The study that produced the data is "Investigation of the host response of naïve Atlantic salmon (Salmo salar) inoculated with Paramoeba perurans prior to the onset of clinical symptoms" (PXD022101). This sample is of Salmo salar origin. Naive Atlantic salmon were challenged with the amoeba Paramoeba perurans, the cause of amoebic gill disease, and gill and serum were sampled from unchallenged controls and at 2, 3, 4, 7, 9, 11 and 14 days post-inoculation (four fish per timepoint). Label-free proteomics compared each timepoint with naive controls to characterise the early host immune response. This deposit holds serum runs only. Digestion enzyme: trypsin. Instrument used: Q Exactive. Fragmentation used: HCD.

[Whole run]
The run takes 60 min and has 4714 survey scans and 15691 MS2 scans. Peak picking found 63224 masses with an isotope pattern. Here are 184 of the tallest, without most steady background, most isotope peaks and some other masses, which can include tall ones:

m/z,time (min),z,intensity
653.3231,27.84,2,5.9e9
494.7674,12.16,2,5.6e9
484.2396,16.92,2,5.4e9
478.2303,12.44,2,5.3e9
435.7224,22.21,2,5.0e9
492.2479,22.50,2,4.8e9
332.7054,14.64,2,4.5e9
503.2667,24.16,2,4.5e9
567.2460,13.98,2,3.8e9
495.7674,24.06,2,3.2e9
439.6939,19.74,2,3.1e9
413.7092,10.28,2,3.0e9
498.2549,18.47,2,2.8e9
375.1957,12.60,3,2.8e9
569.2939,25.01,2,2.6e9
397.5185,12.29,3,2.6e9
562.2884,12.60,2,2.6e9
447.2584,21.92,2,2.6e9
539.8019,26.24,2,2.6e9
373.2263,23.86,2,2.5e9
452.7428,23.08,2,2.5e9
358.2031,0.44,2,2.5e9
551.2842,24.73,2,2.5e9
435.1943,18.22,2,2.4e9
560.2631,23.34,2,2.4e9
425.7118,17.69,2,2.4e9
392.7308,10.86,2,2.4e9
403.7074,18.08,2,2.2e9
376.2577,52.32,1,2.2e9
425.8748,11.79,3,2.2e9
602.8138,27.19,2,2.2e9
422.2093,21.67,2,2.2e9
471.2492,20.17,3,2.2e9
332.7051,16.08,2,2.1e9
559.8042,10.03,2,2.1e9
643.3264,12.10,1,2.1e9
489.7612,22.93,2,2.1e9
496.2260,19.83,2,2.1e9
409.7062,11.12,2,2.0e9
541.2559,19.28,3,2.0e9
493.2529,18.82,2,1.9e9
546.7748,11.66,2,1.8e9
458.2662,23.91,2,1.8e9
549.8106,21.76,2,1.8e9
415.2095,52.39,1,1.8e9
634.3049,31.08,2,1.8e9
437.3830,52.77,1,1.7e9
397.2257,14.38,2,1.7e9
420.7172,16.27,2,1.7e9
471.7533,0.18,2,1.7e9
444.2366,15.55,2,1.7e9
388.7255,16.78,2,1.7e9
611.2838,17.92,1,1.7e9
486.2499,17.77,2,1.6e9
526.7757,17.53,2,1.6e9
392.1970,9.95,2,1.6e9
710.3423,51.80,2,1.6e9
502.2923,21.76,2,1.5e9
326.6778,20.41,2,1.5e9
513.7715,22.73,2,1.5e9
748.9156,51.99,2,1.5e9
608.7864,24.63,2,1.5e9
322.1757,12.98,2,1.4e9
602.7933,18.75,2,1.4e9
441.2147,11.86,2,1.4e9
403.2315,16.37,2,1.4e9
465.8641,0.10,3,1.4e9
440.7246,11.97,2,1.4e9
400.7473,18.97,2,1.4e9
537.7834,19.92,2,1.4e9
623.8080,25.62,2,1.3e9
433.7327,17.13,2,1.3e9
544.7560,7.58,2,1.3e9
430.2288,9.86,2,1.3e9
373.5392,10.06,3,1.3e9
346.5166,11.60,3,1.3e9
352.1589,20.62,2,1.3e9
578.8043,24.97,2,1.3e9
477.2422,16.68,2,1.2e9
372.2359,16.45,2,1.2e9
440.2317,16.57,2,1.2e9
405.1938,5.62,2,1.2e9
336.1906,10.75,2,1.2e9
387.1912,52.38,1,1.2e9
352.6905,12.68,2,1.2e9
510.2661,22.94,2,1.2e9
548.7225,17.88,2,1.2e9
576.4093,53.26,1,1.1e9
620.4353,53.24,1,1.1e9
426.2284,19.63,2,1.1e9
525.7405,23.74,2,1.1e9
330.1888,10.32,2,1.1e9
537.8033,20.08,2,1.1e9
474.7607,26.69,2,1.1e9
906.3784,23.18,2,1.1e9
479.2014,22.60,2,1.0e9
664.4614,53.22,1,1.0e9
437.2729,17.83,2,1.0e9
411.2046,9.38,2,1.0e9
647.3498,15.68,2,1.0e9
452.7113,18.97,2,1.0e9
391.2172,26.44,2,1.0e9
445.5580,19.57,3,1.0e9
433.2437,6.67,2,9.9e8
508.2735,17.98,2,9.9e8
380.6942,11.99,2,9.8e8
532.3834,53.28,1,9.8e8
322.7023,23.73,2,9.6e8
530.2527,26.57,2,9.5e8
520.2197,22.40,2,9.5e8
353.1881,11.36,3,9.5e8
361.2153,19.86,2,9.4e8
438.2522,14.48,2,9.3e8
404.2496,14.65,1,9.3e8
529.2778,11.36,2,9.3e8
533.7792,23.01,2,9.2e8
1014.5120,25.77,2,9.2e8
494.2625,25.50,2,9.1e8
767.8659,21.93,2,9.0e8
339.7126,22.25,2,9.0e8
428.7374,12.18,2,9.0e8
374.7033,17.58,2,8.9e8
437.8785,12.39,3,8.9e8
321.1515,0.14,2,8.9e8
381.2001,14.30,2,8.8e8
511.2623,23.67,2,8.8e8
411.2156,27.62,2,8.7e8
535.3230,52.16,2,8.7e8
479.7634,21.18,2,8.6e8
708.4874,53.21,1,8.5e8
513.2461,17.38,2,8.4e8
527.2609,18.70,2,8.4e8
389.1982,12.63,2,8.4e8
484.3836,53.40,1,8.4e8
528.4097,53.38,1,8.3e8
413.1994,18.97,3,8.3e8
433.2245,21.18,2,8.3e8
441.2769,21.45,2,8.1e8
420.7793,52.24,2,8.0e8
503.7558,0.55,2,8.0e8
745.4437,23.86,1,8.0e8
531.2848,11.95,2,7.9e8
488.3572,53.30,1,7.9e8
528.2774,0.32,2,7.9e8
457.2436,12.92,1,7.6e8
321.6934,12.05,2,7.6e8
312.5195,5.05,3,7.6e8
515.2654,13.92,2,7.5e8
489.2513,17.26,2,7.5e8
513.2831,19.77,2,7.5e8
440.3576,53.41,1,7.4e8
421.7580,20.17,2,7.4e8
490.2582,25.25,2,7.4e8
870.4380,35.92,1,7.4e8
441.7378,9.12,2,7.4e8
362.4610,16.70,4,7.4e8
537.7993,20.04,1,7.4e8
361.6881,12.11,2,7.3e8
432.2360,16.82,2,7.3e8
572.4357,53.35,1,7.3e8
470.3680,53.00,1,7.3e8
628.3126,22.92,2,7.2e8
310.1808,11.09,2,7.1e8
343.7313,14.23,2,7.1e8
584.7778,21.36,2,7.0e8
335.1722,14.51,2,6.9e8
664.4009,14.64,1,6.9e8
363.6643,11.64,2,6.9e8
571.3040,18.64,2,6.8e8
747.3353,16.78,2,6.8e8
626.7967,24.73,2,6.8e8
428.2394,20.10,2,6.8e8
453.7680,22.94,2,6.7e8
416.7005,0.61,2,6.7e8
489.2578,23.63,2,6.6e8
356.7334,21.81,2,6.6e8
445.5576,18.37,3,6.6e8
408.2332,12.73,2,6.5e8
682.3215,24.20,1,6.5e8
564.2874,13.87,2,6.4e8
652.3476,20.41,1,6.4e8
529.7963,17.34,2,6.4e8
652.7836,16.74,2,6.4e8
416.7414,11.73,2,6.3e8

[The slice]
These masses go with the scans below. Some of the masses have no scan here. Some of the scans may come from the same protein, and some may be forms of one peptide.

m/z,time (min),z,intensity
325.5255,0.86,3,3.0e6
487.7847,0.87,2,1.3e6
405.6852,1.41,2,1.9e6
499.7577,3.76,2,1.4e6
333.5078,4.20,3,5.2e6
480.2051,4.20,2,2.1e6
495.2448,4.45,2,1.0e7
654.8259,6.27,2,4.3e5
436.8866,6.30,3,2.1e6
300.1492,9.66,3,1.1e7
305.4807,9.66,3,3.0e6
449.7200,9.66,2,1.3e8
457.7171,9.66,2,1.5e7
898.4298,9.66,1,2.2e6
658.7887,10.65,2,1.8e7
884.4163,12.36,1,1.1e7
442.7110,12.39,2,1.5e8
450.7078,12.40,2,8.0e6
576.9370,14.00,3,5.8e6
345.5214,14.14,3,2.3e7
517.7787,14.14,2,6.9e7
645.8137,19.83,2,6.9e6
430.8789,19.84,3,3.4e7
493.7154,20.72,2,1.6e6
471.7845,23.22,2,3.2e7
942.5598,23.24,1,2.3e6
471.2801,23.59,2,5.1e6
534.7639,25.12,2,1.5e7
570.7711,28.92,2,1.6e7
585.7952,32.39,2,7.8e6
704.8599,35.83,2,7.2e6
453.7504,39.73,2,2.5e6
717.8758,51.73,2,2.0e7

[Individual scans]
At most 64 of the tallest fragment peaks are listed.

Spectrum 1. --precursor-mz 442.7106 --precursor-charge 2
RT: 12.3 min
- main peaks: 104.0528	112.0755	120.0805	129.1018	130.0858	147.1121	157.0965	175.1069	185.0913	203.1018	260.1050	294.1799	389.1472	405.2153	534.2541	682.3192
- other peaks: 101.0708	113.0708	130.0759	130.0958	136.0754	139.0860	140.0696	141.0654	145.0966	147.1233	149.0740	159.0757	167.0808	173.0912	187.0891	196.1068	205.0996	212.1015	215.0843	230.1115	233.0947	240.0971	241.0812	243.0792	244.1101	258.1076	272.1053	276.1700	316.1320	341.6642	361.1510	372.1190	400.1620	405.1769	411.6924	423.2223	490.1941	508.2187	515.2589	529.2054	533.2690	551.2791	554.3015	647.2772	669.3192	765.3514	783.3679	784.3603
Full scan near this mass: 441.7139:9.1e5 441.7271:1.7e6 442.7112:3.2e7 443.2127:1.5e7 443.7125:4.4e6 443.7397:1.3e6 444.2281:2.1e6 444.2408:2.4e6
Leading candidate: TTMQEFK
Posterior probability: 99%
Source protein: Angiotensinogen (ANGT, B5X4A7)
Matched peaks: 130.0858: y1-NH3; 175.1069: a2; 294.1799: y2; 682.3192: y5; 129.1018: y1-H2O; 203.1018: b2; 147.1121: y1; 260.1050: MQ internal; 104.0528: immonium M; 120.0805: immonium F; 389.1472: MQE internal; 534.2541: y4-NH3; 405.2153: y3-H2O; 185.0913: b2-H2O; 551.2791: y4; 783.3679: y6; 423.2223: y3; 258.1076: QE internal; 533.2690: y4-H2O; 205.0996: TM-CO internal; 276.1700: y2-H2O; 240.0971: QE-H2O internal; 101.0708: immonium Q; 361.1510: TMQ internal; 215.0843: TM-H2O internal; 316.1320: b3-H2O; 405.1769: QEF internal; 233.0947: TM internal; 341.6642: y5++; 230.1115: QE-CO internal; 490.1941: TMQE internal; 765.3514: y6-H2O

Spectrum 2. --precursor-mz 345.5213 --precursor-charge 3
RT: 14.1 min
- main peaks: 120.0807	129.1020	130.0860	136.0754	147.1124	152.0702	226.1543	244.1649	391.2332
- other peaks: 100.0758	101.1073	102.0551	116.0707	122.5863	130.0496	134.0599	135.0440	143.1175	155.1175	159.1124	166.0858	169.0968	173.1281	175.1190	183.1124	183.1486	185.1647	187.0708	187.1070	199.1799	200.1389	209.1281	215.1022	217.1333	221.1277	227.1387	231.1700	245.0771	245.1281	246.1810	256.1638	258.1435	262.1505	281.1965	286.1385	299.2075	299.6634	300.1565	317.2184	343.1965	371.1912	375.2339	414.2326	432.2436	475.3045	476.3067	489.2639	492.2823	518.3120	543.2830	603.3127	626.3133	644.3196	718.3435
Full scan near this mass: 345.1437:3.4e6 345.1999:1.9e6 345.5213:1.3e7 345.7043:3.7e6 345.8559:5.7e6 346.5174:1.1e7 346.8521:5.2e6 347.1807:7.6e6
Leading candidate: AKVDETFPK
Posterior probability: 99%
Source protein: Apolipoprotein C-I (APOC1, B5XE16)
Matched peaks: 129.1020: y1-H2O; 120.0807: immonium F; 244.1649: y2; 147.1124: y1; 130.0860: y1-NH3; 226.1543: y2-H2O; 391.2332: y3; 102.0551: immonium E; 200.1389: b2; 414.2326: b4; 215.1022: VD internal; 343.1965: KVD internal; 217.1333: FP-CO internal; 492.2823: y4; 101.1073: immonium K; 603.3127: y5-H2O; 183.1124: b2-NH3; 227.1387: y2-NH3; 245.1281: FP internal; 122.5863: y2++; 245.0771: DE internal; 281.1965: b3-H2O; 187.1070: VD-CO internal; 718.3435: y6-H2O; 626.3133: b6-H2O; 299.2075: b3; 644.3196: b6

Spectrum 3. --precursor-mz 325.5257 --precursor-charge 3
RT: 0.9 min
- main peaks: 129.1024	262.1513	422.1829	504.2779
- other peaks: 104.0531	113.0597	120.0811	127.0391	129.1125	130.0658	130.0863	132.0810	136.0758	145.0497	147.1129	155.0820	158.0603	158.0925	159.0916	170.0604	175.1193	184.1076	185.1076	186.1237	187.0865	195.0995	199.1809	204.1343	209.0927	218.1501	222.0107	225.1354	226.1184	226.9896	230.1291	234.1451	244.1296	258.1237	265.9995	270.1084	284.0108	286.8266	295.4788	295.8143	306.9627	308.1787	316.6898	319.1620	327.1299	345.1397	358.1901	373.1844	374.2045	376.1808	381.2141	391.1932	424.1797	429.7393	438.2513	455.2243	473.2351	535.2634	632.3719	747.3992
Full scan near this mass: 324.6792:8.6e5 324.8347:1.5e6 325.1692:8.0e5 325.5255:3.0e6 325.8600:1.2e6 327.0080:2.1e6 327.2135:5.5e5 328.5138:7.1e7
Leading candidate: VKDKLESR
Posterior probability: 99%
Source protein: Apolipoprotein Ea (apoea, A0A1S3M355)
Matched peaks: 262.1513: y2; 504.2779: y4; 438.2513: y7++; 391.1932: y3; 175.1193: y1; 747.3992: y6; 632.3719: y5; 429.7393: y7-NH3++; 374.2045: y6++; 316.6898: y5++; 244.1296: y4-NH3++; 158.0925: y1-NH3; 308.1787: y5-NH3++; 373.1844: y3-H2O; 129.1125: immonium R

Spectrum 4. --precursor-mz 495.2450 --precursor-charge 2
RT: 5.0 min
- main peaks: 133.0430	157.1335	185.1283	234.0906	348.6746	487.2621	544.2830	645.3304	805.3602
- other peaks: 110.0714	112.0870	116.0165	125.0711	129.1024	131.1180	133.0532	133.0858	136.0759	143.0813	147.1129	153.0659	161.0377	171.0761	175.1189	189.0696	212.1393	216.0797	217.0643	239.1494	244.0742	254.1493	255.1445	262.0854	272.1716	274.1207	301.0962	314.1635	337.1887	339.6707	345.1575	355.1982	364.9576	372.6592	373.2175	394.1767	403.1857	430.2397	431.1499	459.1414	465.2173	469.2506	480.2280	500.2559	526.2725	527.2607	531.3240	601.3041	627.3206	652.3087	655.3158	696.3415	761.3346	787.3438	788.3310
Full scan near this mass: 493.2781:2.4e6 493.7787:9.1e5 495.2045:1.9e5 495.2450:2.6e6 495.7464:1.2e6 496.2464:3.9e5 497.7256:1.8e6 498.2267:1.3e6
Leading candidate: AIC[+57.0215]TGGGTPR
Posterior probability: 99%
Source protein: Ribonuclease-like 3 (LOC106604501, A0A1S3RS25)
Matched peaks: 157.1335: a2; 544.2830: y6; 133.0430: immonium C(cam); 805.3602: y8; 645.3304: y7; 185.1283: b2; 234.0906: C[+57.0215]T-CO internal; 487.2621: y5; 255.1445: y2-NH3; 272.1716: y2; 262.0854: C[+57.0215]T internal; 345.1575: b3; 394.1767: y8-H2O++; 175.1189: y1; 430.2397: y4; 627.3206: y7-H2O; 403.1857: y8++; 788.3310: y8-NH3; 787.3438: y8-H2O; 526.2725: y6-H2O; 244.0742: C[+57.0215]T-H2O internal; 314.1635: y7-H2O++; 373.2175: y3; 527.2607: y6-NH3; 274.1207: IC[+57.0215] internal; 112.0870: immonium R-NH3; 469.2506: y5-H2O

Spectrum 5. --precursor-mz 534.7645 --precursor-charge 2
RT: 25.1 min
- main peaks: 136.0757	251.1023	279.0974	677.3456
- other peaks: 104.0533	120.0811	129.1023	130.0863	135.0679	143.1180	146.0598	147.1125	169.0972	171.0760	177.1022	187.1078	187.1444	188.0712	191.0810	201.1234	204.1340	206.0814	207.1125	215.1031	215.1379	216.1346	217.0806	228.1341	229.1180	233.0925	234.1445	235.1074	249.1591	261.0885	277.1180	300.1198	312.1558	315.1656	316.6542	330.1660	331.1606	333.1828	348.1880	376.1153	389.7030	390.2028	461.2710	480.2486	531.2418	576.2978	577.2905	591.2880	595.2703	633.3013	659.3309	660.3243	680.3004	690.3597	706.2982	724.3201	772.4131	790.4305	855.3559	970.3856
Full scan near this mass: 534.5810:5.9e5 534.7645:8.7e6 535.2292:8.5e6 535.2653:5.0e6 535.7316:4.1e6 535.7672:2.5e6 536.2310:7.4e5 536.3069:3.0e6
Leading candidate: DYITDLNSK
Posterior probability: 99%
Source protein: Apolipoprotein Ea (apoea, A0A1S3M355)
Matched peaks: 251.1023: a2; 677.3456: y6; 279.0974: b2; 136.0757: immonium Y; 790.4305: y7; 461.2710: y4; 348.1880: y3; 129.1023: y1-H2O; 234.1445: y2; 576.2978: y5; 147.1125: y1; 330.1660: ITD internal; 331.1606: y3-NH3; 215.1379: IT internal; 315.1656: LNS internal; 772.4131: y7-H2O; 261.0885: b2-H2O; 217.0806: TD internal; 130.0863: y1-NH3; 312.1558: ITD-H2O internal; 187.1444: IT-CO internal; 216.1346: y2-H2O; 228.1341: LN internal; 659.3309: y6-H2O; 229.1180: DL internal; 660.3243: y6-NH3; 201.1234: DL-CO internal

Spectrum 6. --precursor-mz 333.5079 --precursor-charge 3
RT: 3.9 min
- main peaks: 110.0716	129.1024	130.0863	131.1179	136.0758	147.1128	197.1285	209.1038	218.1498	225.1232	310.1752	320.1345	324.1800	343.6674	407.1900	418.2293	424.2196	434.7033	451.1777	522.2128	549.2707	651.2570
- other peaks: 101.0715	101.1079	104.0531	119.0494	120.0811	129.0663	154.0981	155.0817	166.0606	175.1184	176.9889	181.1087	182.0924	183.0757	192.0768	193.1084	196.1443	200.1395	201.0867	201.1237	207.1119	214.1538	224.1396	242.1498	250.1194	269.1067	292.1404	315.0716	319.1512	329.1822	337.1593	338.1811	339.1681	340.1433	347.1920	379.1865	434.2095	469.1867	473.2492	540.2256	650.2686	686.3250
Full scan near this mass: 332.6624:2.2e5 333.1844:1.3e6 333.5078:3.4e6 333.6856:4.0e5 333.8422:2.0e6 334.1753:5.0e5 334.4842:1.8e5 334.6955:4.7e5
Leading candidate: LQAHMAEAK
Posterior probability: 99%
Source protein: Apolipoprotein Ea (apoea, A0A1S3M355)
Matched peaks: 129.1024: y1-H2O; 147.1128: y1; 218.1498: y2; 130.0863: y1-NH3; 110.0716: immonium H; 343.6674: y6++; 549.2707: y5; 209.1038: AH internal; 434.7033: y8-NH3++; 418.2293: y4; 225.1232: b2-NH3; 379.1865: y7++; 200.1395: y2-H2O; 104.0531: immonium M; 686.3250: y6; 329.1822: y3-H2O; 224.1396: b2-H2O; 269.1067: HM internal; 347.1920: y3; 434.2095: y8-H2O++; 469.1867: HMAE internal; 181.1087: AH-CO internal; 340.1433: AHM internal; 337.1593: QAH internal; 101.0715: immonium Q; 101.1079: immonium K; 183.0757: AE-H2O internal; 201.1237: y2-NH3; 214.1538: a2; 201.0867: AE internal; 242.1498: b2

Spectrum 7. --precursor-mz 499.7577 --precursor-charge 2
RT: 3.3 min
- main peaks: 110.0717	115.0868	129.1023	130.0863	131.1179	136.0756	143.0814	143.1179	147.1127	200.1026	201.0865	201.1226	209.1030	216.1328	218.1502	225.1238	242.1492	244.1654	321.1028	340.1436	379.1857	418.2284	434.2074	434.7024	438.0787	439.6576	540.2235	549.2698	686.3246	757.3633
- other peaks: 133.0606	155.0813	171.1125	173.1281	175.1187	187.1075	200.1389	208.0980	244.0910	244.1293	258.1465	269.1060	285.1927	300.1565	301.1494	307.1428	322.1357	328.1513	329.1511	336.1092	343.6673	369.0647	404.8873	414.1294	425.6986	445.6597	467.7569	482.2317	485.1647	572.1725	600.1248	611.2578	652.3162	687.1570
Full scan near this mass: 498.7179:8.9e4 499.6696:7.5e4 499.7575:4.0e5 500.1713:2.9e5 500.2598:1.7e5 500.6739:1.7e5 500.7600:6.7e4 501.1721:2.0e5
Same neutral mass as scan 6, at another charge. Recurring here: that scan's b2, y1, y2, y4, y5, y6, y6++ and y7++.
Leading candidate: LQAHMAEAK
Posterior probability: 99%
Source protein: Apolipoprotein Ea (apoea, A0A1S3M355)
Matched peaks: 129.1023: y1-H2O; 147.1127: y1; 218.1502: y2; 757.3633: y7; 242.1492: b2; 130.0863: y1-NH3; 110.0717: immonium H; 201.1226: y2-NH3; 225.1238: b2-NH3; 418.2284: y4; 549.2698: y5; 434.2074: y8-H2O++; 686.3246: y6; 434.7024: y8-NH3++; 340.1436: AHM internal; 379.1857: y7++; 285.1927: a3; 200.1389: y2-H2O; 652.3162: b6; 343.6673: y6++

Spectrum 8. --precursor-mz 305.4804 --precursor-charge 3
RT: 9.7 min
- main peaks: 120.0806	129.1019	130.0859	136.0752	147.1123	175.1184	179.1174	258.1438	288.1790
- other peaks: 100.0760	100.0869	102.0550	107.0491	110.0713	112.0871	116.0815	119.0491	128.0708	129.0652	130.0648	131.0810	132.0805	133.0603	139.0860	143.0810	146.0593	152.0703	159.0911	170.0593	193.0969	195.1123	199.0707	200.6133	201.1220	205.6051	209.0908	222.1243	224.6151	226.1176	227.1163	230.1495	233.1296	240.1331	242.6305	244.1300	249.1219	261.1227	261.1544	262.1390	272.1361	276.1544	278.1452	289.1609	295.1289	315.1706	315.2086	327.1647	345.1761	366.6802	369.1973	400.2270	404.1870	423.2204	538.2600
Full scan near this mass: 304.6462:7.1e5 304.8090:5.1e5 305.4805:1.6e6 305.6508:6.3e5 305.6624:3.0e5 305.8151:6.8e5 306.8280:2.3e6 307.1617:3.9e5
Leading candidate: TKDM[+15.9949]FEK
Posterior probability: 99%
Source protein: Apolipoprotein C-I (APOC1, B5XE16)
Matched peaks: 129.1019: y1-H2O; 147.1123: y1; 120.0806: immonium F; 130.0859: y1-NH3; 258.1438: y2-H2O; 345.1761: b3; 102.0550: immonium E; 276.1544: y2; 327.1647: b3-H2O; 423.2204: y3; 230.1495: b2

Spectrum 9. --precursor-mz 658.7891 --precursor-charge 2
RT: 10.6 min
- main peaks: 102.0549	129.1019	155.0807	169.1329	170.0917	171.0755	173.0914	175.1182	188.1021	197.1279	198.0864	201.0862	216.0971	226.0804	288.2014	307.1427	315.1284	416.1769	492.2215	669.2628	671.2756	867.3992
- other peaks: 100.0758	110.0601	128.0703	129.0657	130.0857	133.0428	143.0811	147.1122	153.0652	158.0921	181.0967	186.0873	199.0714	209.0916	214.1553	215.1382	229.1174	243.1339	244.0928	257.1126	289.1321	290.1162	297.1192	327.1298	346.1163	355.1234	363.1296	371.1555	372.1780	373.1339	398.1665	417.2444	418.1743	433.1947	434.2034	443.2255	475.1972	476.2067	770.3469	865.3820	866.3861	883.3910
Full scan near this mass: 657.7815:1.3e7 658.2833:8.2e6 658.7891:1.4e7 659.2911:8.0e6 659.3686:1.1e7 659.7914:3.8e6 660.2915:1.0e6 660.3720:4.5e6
Leading candidate: no reliable match

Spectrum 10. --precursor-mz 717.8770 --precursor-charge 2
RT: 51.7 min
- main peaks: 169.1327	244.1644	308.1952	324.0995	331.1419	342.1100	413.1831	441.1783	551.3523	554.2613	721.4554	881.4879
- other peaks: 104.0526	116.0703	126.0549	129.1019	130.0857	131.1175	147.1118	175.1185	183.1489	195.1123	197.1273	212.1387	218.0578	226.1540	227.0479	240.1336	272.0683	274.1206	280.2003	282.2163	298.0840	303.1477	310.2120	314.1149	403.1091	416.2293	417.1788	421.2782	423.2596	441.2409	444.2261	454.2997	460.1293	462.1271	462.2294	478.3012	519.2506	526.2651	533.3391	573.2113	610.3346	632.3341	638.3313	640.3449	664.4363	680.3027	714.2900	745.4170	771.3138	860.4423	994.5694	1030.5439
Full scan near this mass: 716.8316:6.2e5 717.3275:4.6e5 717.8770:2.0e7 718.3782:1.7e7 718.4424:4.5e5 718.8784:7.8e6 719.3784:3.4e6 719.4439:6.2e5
Leading candidate: C[+39.9949]TPVIC[+57.0215]GLPPIPK
Posterior probability: 75%
Source protein: Beta-2-glycoprotein 1 (LOC106564885, A0A1S3L7B6), if the peptide is right
Matched peaks: 551.3523: y5; 244.1644: y2; 441.1783: b4; 169.1327: PV-CO internal; 308.1952: LPP internal; 342.1100: b3; 413.1831: a4; 554.2613: b5; 881.4879: y8; 721.4554: y7; 324.0995: b3-H2O; 331.1419: IC[+57.0215]G internal; 197.1273: PV internal; 226.1540: y2-H2O; 129.1019: y1-H2O; 147.1118: y1; 994.5694: y9; 526.2651: a5; 274.1206: IC[+57.0215] internal; 771.3138: b7; 454.2997: y4; 310.2120: PVI internal; 195.1123: PP internal; 218.0578: C[+57.0215]G internal; 314.1149: a3; 714.2900: b6; 421.2782: LPPI internal; 640.3449: PVIC[+57.0215]GL internal; 664.4363: y6; 130.0857: y1-NH3; 444.2261: IC[+57.0215]GL internal; 227.0479: b2-H2O

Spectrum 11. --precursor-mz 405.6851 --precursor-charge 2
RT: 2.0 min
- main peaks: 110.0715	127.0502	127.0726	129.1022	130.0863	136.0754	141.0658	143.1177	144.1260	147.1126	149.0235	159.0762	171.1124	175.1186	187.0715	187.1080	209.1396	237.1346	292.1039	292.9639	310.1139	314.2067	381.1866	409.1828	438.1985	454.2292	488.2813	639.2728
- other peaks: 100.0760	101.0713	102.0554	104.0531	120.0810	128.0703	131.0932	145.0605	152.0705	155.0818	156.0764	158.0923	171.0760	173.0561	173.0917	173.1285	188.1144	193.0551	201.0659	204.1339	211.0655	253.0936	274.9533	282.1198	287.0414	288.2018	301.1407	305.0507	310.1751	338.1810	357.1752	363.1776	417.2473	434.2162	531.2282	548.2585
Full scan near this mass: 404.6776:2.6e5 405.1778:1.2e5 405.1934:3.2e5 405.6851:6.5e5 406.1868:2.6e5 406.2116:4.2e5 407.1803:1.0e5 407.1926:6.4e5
Leading candidate: unknown

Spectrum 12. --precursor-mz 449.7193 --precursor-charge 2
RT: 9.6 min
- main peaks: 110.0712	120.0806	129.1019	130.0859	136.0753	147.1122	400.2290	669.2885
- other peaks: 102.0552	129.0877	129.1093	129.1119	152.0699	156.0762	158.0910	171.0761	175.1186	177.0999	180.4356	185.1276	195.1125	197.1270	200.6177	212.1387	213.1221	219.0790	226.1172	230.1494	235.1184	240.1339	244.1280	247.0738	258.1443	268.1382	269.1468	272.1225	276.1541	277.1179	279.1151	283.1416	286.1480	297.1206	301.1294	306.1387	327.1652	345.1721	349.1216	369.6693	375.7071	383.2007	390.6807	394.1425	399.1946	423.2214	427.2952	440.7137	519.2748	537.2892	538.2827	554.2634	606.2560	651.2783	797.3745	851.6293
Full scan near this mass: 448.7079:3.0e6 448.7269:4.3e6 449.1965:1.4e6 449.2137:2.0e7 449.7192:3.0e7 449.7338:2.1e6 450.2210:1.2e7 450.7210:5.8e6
Relative to scan 8, this peptide measures about 16.00 Da lighter. Shared peaks include scan 8's b2, b3, y1, y2 and y3.
Leading candidate: TKDMFEK
Posterior probability: 99%
Source protein: Apolipoprotein C-I (APOC1, B5XE16)
Matched peaks: 129.1019: y1-H2O; 120.0806: immonium F; 669.2885: y5; 147.1122: y1; 130.0859: y1-NH3; 258.1443: y2-H2O; 554.2634: y4; 399.1946: y6++; 230.1494: b2; 423.2214: y3; 276.1541: y2; 390.6807: y6-NH3++; 212.1387: b2-H2O; 394.1425: DMF internal; 345.1721: b3; 102.0552: immonium E; 440.7137: precursor-H2O++; 327.1652: b3-H2O; 651.2783: y5-H2O; 213.1221: b2-NH3; 606.2560: b5-NH3

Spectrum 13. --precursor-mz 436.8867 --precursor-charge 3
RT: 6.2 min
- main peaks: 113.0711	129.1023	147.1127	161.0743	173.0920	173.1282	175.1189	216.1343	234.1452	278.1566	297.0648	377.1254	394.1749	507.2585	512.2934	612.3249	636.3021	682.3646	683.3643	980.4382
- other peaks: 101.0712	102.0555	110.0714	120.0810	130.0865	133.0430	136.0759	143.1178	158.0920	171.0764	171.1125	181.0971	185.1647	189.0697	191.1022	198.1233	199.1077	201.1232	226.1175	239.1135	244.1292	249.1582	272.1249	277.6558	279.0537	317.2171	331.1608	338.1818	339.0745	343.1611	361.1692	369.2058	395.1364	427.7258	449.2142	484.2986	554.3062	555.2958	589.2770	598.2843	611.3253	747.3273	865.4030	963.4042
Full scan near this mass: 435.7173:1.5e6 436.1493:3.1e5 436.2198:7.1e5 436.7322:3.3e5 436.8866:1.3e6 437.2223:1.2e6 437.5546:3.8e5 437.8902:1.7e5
Leading candidate: LSKDTQEIC[+57.0215]SK
Posterior probability: 99%
Source protein: Apolipoprotein Ea (apoea, A0A1S3M355)
Matched peaks: 129.1023: y1-H2O; 394.1749: y3; 216.1343: y2-H2O; 147.1127: y1; 173.1282: a2; 507.2585: y4; 234.1452: y2; 636.3021: y5; 980.4382: y8; 598.2843: y10++; 201.1232: b2; 130.0865: y1-NH3; 133.0430: immonium C(cam); 102.0555: immonium E; 331.1608: SKD internal; 747.3273: y6-NH3; 865.4030: y7; 963.4042: y8-NH3; 101.0712: immonium Q; 589.2770: y10-H2O++

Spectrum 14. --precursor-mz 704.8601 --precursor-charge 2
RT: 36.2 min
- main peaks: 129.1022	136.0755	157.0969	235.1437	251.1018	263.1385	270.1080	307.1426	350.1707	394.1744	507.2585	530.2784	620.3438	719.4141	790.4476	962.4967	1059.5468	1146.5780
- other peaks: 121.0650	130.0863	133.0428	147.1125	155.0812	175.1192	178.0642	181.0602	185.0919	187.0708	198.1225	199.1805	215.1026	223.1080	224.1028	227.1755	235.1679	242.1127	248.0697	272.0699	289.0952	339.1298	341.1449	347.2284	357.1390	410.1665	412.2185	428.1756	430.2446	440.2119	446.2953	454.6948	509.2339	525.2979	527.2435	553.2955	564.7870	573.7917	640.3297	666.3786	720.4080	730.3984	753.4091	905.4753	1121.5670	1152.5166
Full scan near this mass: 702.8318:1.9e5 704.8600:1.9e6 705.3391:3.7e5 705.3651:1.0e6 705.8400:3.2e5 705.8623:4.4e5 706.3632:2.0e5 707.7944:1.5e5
Leading candidate: VYSPGDAVLLSC[+57.0215]K
Posterior probability: 99%
Source protein: Beta-2-glycoprotein 1 (LOC106564885, A0A1S3L7B6)
Matched peaks: 235.1437: a2; 136.0755: immonium Y; 263.1385: b2; 530.2784: y10++; 394.1744: y3; 620.3438: y5; 1059.5468: y10; 507.2585: y4; 270.1080: PGD internal; 962.4967: y9; 129.1022: y1-H2O; 307.1426: y2; 790.4476: y7; 719.4141: y6; 350.1707: b3; 251.1018: YS internal; 1146.5780: y11; 157.0969: SP-CO internal; 341.1449: PGDA internal; 147.1125: y1; 224.1028: SPG-H2O internal; 573.7917: y11++; 905.4753: y8; 185.0919: SP internal; 357.1390: SPGD internal; 564.7870: y11-H2O++; 440.2119: PGDAV internal; 553.2955: PGDAVL internal; 130.0863: y1-NH3; 133.0428: immonium C(cam); 155.0812: PG internal; 248.0697: SC[+57.0215] internal; 242.1127: SPG internal; 199.1805: LL-CO internal; 187.0708: DA internal; 227.1755: LL internal; 223.1080: YS-CO internal

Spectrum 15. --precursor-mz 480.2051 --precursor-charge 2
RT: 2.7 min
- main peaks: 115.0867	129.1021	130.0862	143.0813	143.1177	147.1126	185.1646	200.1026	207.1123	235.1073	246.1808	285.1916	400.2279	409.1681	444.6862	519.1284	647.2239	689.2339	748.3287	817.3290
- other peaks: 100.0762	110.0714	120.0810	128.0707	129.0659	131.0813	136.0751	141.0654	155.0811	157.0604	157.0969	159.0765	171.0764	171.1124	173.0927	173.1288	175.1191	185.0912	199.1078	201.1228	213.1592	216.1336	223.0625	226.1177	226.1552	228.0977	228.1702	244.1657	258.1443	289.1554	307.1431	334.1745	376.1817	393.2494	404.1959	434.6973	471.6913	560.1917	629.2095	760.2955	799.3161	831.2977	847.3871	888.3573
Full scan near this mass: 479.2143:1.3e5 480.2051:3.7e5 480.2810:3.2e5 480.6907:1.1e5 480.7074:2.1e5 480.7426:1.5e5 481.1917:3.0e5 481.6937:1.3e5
Leading candidate: no peptide assigned

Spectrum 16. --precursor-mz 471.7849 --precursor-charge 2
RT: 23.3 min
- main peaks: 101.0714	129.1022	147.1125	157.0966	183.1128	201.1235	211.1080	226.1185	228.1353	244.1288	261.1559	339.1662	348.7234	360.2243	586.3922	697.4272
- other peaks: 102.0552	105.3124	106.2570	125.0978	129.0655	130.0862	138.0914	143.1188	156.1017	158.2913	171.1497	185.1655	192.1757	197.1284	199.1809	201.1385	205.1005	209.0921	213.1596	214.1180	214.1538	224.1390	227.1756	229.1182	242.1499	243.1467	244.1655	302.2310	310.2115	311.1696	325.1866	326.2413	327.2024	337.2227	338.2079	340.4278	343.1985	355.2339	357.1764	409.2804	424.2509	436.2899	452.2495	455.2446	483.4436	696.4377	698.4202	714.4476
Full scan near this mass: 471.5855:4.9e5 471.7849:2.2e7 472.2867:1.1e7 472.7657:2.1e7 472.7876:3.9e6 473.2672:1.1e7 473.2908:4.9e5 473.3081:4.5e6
Leading candidate: EVQLLVNK
Posterior probability: 99%
Source protein: Apolipoprotein Ea (apoea, A0A1S3M355)
Matched peaks: 201.1235: a2; 339.1662: b3-H2O; 261.1559: y2; 101.0714: immonium Q; 360.2243: y3; 129.1022: y1-H2O; 211.1080: b2-H2O; 586.3922: y5; 244.1288: y2-NH3; 147.1125: y1; 697.4272: y6-NH3; 228.1353: VQ internal; 227.1756: LL internal; 130.0862: y1-NH3; 714.4476: y6; 452.2495: b4-H2O; 355.2339: QLL internal; 242.1499: QL internal; 229.1182: b2; 243.1467: y2-H2O; 357.1764: b3; 213.1596: LV internal; 214.1538: QL-CO internal; 214.1180: VN internal; 343.1985: y3-NH3; 199.1809: LL-CO internal; 327.2024: LVN internal; 185.1655: LV-CO internal; 326.2413: LLV internal; 102.0552: a1

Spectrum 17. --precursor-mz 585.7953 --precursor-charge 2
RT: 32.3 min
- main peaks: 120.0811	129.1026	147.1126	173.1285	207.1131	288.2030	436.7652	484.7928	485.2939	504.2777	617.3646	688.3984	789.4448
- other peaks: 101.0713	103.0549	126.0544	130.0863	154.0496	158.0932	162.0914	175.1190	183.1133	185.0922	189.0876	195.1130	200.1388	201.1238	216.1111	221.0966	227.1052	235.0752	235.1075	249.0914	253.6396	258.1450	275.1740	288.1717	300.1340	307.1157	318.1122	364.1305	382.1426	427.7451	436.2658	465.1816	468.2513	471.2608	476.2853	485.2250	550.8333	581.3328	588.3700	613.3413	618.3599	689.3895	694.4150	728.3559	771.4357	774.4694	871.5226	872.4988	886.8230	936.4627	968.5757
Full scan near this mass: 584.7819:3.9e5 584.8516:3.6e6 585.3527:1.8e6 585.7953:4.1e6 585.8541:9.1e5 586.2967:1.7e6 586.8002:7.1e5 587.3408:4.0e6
Leading candidate: FSM[+15.9949]TALTDLR
Posterior probability: 99%
Source protein: Angiotensinogen (ANGT, B5X4A7)
Matched peaks: 288.2030: y2; 120.0811: immonium F; 789.4448: y7; 688.3984: y6; 617.3646: y5; 207.1131: a2; 504.2777: y4; 175.1190: y1; 235.1075: b2; 771.4357: y7-H2O; 364.1305: b3-H2O; 465.1816: b4-H2O; 158.0932: y1-NH3; 382.1426: b3
Probably co-isolated: TVPPSVSLLQK, 2+, precursor 584.85. Ions: 147.1126: y1; 201.1238: b2; 581.3328: b6; 588.3700: y5; 774.4694: y7; 871.5226: y8; 968.5757: y9

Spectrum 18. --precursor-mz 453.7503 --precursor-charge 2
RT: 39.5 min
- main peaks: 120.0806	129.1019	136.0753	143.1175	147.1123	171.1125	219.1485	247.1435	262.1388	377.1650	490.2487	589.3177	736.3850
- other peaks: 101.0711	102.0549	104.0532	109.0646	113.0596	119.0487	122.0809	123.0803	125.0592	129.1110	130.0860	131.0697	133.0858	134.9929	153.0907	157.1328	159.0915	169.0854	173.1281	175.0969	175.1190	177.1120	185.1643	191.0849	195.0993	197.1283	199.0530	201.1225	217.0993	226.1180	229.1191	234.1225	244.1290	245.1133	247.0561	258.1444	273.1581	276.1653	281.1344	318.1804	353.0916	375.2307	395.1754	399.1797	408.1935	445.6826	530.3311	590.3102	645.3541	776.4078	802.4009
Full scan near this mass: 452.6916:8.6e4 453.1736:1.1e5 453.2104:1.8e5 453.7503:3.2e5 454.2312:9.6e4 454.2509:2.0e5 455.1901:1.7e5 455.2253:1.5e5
Leading candidate: GLFVIDDK
Posterior probability: 99%
Source protein: Peroxiredoxin-1 (PRDX1, B5X7X7)
Matched peaks: 120.0806: immonium F; 143.1175: a2; 262.1388: y2; 490.2487: y4; 219.1485: FV-CO internal; 129.1019: y1-H2O; 147.1123: y1; 377.1650: y3; 171.1125: b2; 736.3850: y6; 589.3177: y5; 247.1435: FV internal; 130.0860: y1-NH3; 645.3541: b6; 318.1804: b3; 244.1290: y2-H2O; 201.1225: ID-CO internal; 530.3311: b5; 245.1133: y2-NH3; 229.1191: ID internal

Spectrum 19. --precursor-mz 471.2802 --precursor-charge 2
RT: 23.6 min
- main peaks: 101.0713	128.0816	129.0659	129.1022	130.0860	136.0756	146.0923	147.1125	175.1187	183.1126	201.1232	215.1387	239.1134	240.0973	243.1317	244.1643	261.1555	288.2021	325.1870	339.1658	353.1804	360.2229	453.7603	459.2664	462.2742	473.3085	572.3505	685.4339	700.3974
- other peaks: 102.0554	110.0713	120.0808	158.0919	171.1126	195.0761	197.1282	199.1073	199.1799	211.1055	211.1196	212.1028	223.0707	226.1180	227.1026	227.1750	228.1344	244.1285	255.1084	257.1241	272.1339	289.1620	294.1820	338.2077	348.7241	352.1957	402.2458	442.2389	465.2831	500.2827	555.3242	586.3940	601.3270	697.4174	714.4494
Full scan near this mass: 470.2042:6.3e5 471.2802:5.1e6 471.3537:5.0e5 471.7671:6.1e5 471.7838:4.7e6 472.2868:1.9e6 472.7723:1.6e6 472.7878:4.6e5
Leading candidate: QQLLGLNR
Posterior probability: 99%
Source protein: Angiotensinogen (ANGT, B5X4A7)
Matched peaks: 459.2664: y4; 462.2742: precursor-H2O++; 572.3505: y5; 685.4339: y6; 240.0973: b2-NH3; 239.1134: b2-H2O; 353.1804: b3-NH3; 175.1187: y1; 101.0713: a1; 272.1339: y2-NH3; 352.1957: b3-H2O; 289.1620: y2; 402.2458: y3; 199.1799: LL-CO internal; 257.1241: b2; 227.1750: LL internal; 442.2389: y4-NH3; 228.1344: LN internal; 171.1126: LG internal; 158.0919: y1-NH3; 555.3242: y5-NH3; 465.2831: b4-H2O

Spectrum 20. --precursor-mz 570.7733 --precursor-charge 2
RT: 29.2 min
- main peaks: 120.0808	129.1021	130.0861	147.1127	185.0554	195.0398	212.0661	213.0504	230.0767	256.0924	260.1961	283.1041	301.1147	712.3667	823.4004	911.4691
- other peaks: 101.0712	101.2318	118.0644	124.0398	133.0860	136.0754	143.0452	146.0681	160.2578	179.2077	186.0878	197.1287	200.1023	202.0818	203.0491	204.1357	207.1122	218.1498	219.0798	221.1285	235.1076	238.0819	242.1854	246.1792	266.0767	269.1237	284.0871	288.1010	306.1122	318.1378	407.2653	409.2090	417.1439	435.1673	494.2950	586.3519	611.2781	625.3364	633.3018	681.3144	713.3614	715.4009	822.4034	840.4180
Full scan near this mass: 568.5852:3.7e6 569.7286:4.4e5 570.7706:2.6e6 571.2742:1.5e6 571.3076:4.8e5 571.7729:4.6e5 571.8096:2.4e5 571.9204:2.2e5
Leading candidate: DNALVM[+15.9949]YNGK
Posterior probability: 30%
Source protein: Ligand-dependent nuclear receptor-interacting factor 1 (LOC106566968, A0ABM3CRT6), if the peptide is right
Matched peaks: 230.0767: b2; 147.1127: y1; 301.1147: b3; 212.0661: b2-H2O; 129.1021: y1-H2O; 130.0861: y1-NH3; 283.1041: b3-H2O; 213.0504: b2-NH3; 911.4691: y8; 823.4004: y7-NH3; 202.0818: a2; 284.0871: b3-NH3; 840.4180: y7; 136.0754: immonium Y; 186.0878: NA internal; 204.1357: y2

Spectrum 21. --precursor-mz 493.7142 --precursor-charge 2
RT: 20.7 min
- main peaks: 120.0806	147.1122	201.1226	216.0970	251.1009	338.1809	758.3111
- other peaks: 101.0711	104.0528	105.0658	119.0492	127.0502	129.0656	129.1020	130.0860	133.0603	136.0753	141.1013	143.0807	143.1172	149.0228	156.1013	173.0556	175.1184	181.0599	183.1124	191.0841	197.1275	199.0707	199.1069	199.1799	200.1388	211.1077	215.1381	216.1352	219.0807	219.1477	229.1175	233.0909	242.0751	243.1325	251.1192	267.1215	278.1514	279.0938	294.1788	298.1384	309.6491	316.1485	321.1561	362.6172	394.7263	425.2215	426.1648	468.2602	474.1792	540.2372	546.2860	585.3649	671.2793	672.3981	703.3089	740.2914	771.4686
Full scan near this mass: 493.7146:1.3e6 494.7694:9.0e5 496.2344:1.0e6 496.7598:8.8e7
Leading candidate: DISMSDYR
Posterior probability: 98%
Source protein: a variant or close relative of Peroxiredoxin-1 (PRDX1, B5X7X7)
Matched peaks: 201.1226: a2; 338.1809: y2; 758.3111: y6; 175.1184: y1; 229.1175: b2; 136.0753: immonium Y; 540.2372: y4; 671.2793: y5; 191.0841: SM-CO internal; 298.1384: b3-H2O; 104.0528: immonium M; 321.1561: y2-NH3; 316.1485: b3; 211.1077: b2-H2O; 219.0807: SM internal

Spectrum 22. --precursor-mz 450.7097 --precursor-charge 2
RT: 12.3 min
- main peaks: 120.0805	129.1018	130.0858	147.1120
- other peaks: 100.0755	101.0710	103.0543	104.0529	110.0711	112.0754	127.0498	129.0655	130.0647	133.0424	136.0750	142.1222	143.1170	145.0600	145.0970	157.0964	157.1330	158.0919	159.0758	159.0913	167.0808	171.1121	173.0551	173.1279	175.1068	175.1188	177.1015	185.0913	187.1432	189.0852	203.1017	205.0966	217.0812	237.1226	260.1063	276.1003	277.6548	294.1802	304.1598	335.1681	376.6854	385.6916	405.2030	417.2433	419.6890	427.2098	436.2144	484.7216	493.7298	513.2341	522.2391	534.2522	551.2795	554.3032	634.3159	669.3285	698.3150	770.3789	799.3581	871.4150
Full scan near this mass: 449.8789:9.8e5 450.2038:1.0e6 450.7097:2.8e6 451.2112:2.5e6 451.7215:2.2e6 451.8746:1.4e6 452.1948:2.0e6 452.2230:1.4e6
Relative to scan 1, the neutral mass is about 16.00 Da heavier. The peaks in common include that scan's b2, y1, y2 and y4. Moved by the same mass: scan 1's y5 to 698.3150, y6 to 799.3581.
Leading candidate: TTM[+15.9949]QEFK
Posterior probability: 99%
Source protein: Angiotensinogen (ANGT, B5X4A7)
Matched peaks: 120.0805: immonium F; 130.0858: y1-NH3; 129.1018: y1-H2O; 147.1120: y1; 175.1068: a2; 294.1802: y2; 698.3150: y5; 203.1017: b2; 185.0913: b2-H2O; 634.3159: y5-CH4SO; 104.0529: immonium M; 101.0710: immonium Q; 534.2522: y4-NH3; 551.2795: y4; 276.1003: M[+15.9949]Q internal; 799.3581: y6

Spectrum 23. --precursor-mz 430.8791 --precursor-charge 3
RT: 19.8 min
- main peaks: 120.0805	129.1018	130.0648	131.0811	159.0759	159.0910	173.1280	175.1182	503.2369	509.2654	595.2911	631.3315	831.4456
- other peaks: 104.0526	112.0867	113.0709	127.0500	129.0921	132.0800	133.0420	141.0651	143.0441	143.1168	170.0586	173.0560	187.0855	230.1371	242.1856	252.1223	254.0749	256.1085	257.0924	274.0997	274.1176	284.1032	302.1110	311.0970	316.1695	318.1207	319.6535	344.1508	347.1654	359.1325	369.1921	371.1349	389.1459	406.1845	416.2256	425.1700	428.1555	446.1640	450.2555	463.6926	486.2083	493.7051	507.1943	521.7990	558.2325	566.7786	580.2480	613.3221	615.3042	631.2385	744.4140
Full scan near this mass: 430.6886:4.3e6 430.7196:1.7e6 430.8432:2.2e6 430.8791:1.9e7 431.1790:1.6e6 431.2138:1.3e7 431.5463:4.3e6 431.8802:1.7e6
Leading candidate: TGDWSIKPAC[+57.0215]R
Posterior probability: 99%
Source protein: Beta-2-glycoprotein 1 (LOC106564885, A0A1S3L7B6)
Matched peaks: 503.2369: y4; 159.0910: immonium W; 631.3315: y5; 595.2911: y10++; 159.0759: b2; 131.0811: a2; 509.2654: y8++; 175.1182: y1; 831.4456: y7; 252.1223: y4++; 744.4140: y6; 416.2256: y7++; 274.1176: WS internal; 566.7786: y9++; 302.1110: DW internal; 316.1695: y5++; 274.0997: b3; 406.1845: y3; 242.1856: IK internal; 446.1640: GDWS internal; 371.1349: DWS-H2O internal; 256.1085: WS-H2O internal; 318.1207: y2-NH3; 141.0651: b2-H2O; 359.1325: GDW internal; 389.1459: DWS internal; 486.2083: y4-NH3; 133.0420: immonium C(cam); 173.0560: GD internal; 112.0867: immonium R-NH3

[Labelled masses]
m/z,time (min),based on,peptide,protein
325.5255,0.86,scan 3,VKDKLESR,apoea
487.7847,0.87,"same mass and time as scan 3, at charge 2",VKDKLESR,apoea
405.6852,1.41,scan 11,unlabelled,-
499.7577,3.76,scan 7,LQAHMAEAK,apoea
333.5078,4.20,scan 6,LQAHMAEAK,apoea
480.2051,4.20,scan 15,unlabelled,-
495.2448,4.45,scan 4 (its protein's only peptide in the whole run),AIC[+57.0215]TGGGTPR,Ribonuclease-like 3 (A0A1S3RS25) (rests on one peptide)
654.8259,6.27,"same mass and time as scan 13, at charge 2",LSKDTQEIC[+57.0215]SK,apoea
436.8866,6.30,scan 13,LSKDTQEIC[+57.0215]SK,apoea
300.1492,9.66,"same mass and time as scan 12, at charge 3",TKDMFEK,APOC1
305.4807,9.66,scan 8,TKDM[+15.9949]FEK,APOC1
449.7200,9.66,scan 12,TKDMFEK,APOC1
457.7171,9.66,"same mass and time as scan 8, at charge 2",TKDM[+15.9949]FEK,APOC1
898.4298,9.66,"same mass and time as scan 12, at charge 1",TKDMFEK,APOC1
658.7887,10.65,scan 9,unlabelled,-
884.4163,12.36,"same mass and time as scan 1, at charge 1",TTMQEFK,ANGT
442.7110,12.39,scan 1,TTMQEFK,ANGT
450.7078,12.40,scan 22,TTM[+15.9949]QEFK,ANGT
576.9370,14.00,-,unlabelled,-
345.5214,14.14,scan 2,AKVDETFPK,APOC1
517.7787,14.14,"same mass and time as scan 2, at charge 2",AKVDETFPK,APOC1
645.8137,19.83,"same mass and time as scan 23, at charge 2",TGDWSIKPAC[+57.0215]R,Beta-2-glycoprotein 1 (A0A1S3L7B6)
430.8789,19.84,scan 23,TGDWSIKPAC[+57.0215]R,Beta-2-glycoprotein 1 (A0A1S3L7B6)
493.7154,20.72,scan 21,DISMSDYR,a variant or close relative of PRDX1
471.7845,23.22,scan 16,EVQLLVNK,apoea
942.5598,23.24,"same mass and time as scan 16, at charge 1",EVQLLVNK,apoea
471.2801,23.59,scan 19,QQLLGLNR,ANGT
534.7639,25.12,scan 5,DYITDLNSK,apoea
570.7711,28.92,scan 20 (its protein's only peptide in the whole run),DNALVM[+15.9949]YNGK (only a guess),"Ligand-dependent nuclear receptor-interacting factor 1 (A0ABM3CRT6), if the peptide is right (rests on one peptide)"
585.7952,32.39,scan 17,FSM[+15.9949]TALTDLR,ANGT
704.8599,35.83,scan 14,VYSPGDAVLLSC[+57.0215]K,Beta-2-glycoprotein 1 (A0A1S3L7B6)
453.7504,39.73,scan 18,GLFVIDDK,PRDX1
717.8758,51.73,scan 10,C[+39.9949]TPVIC[+57.0215]GLPPIPK (uncertain),"Beta-2-glycoprotein 1 (A0A1S3L7B6), if the peptide is right"

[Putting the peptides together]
- Scans 1, 17, 19 and 22: 3 peptides of Angiotensinogen (ANGT, B5X4A7). These scans cover residues 136-143, 269-275 and 358-367 of its 459 residues.
- Scans 2, 8 and 12: 2 peptides of Apolipoprotein C-I (APOC1, B5XE16). These scans cover residues 49-55 and 78-86 of its 88 residues.
- Scans 3, 5, 6, 7, 13 and 16: 5 peptides of Apolipoprotein Ea (apoea, A0A1S3M355). These scans cover residues 40-48, 101-117, 153-163 and 215-222 of its 270 residues.
- Scans 14 and 23: 2 peptides of Beta-2-glycoprotein 1 (LOC106564885, A0A1S3L7B6). These scans cover residues 42-54 and 253-263 of its 351 residues. Scan 10 may belong here too.
- Scans 18 and 21: 2 peptides of Peroxiredoxin-1 (PRDX1, B5X7X7) or of its close relatives.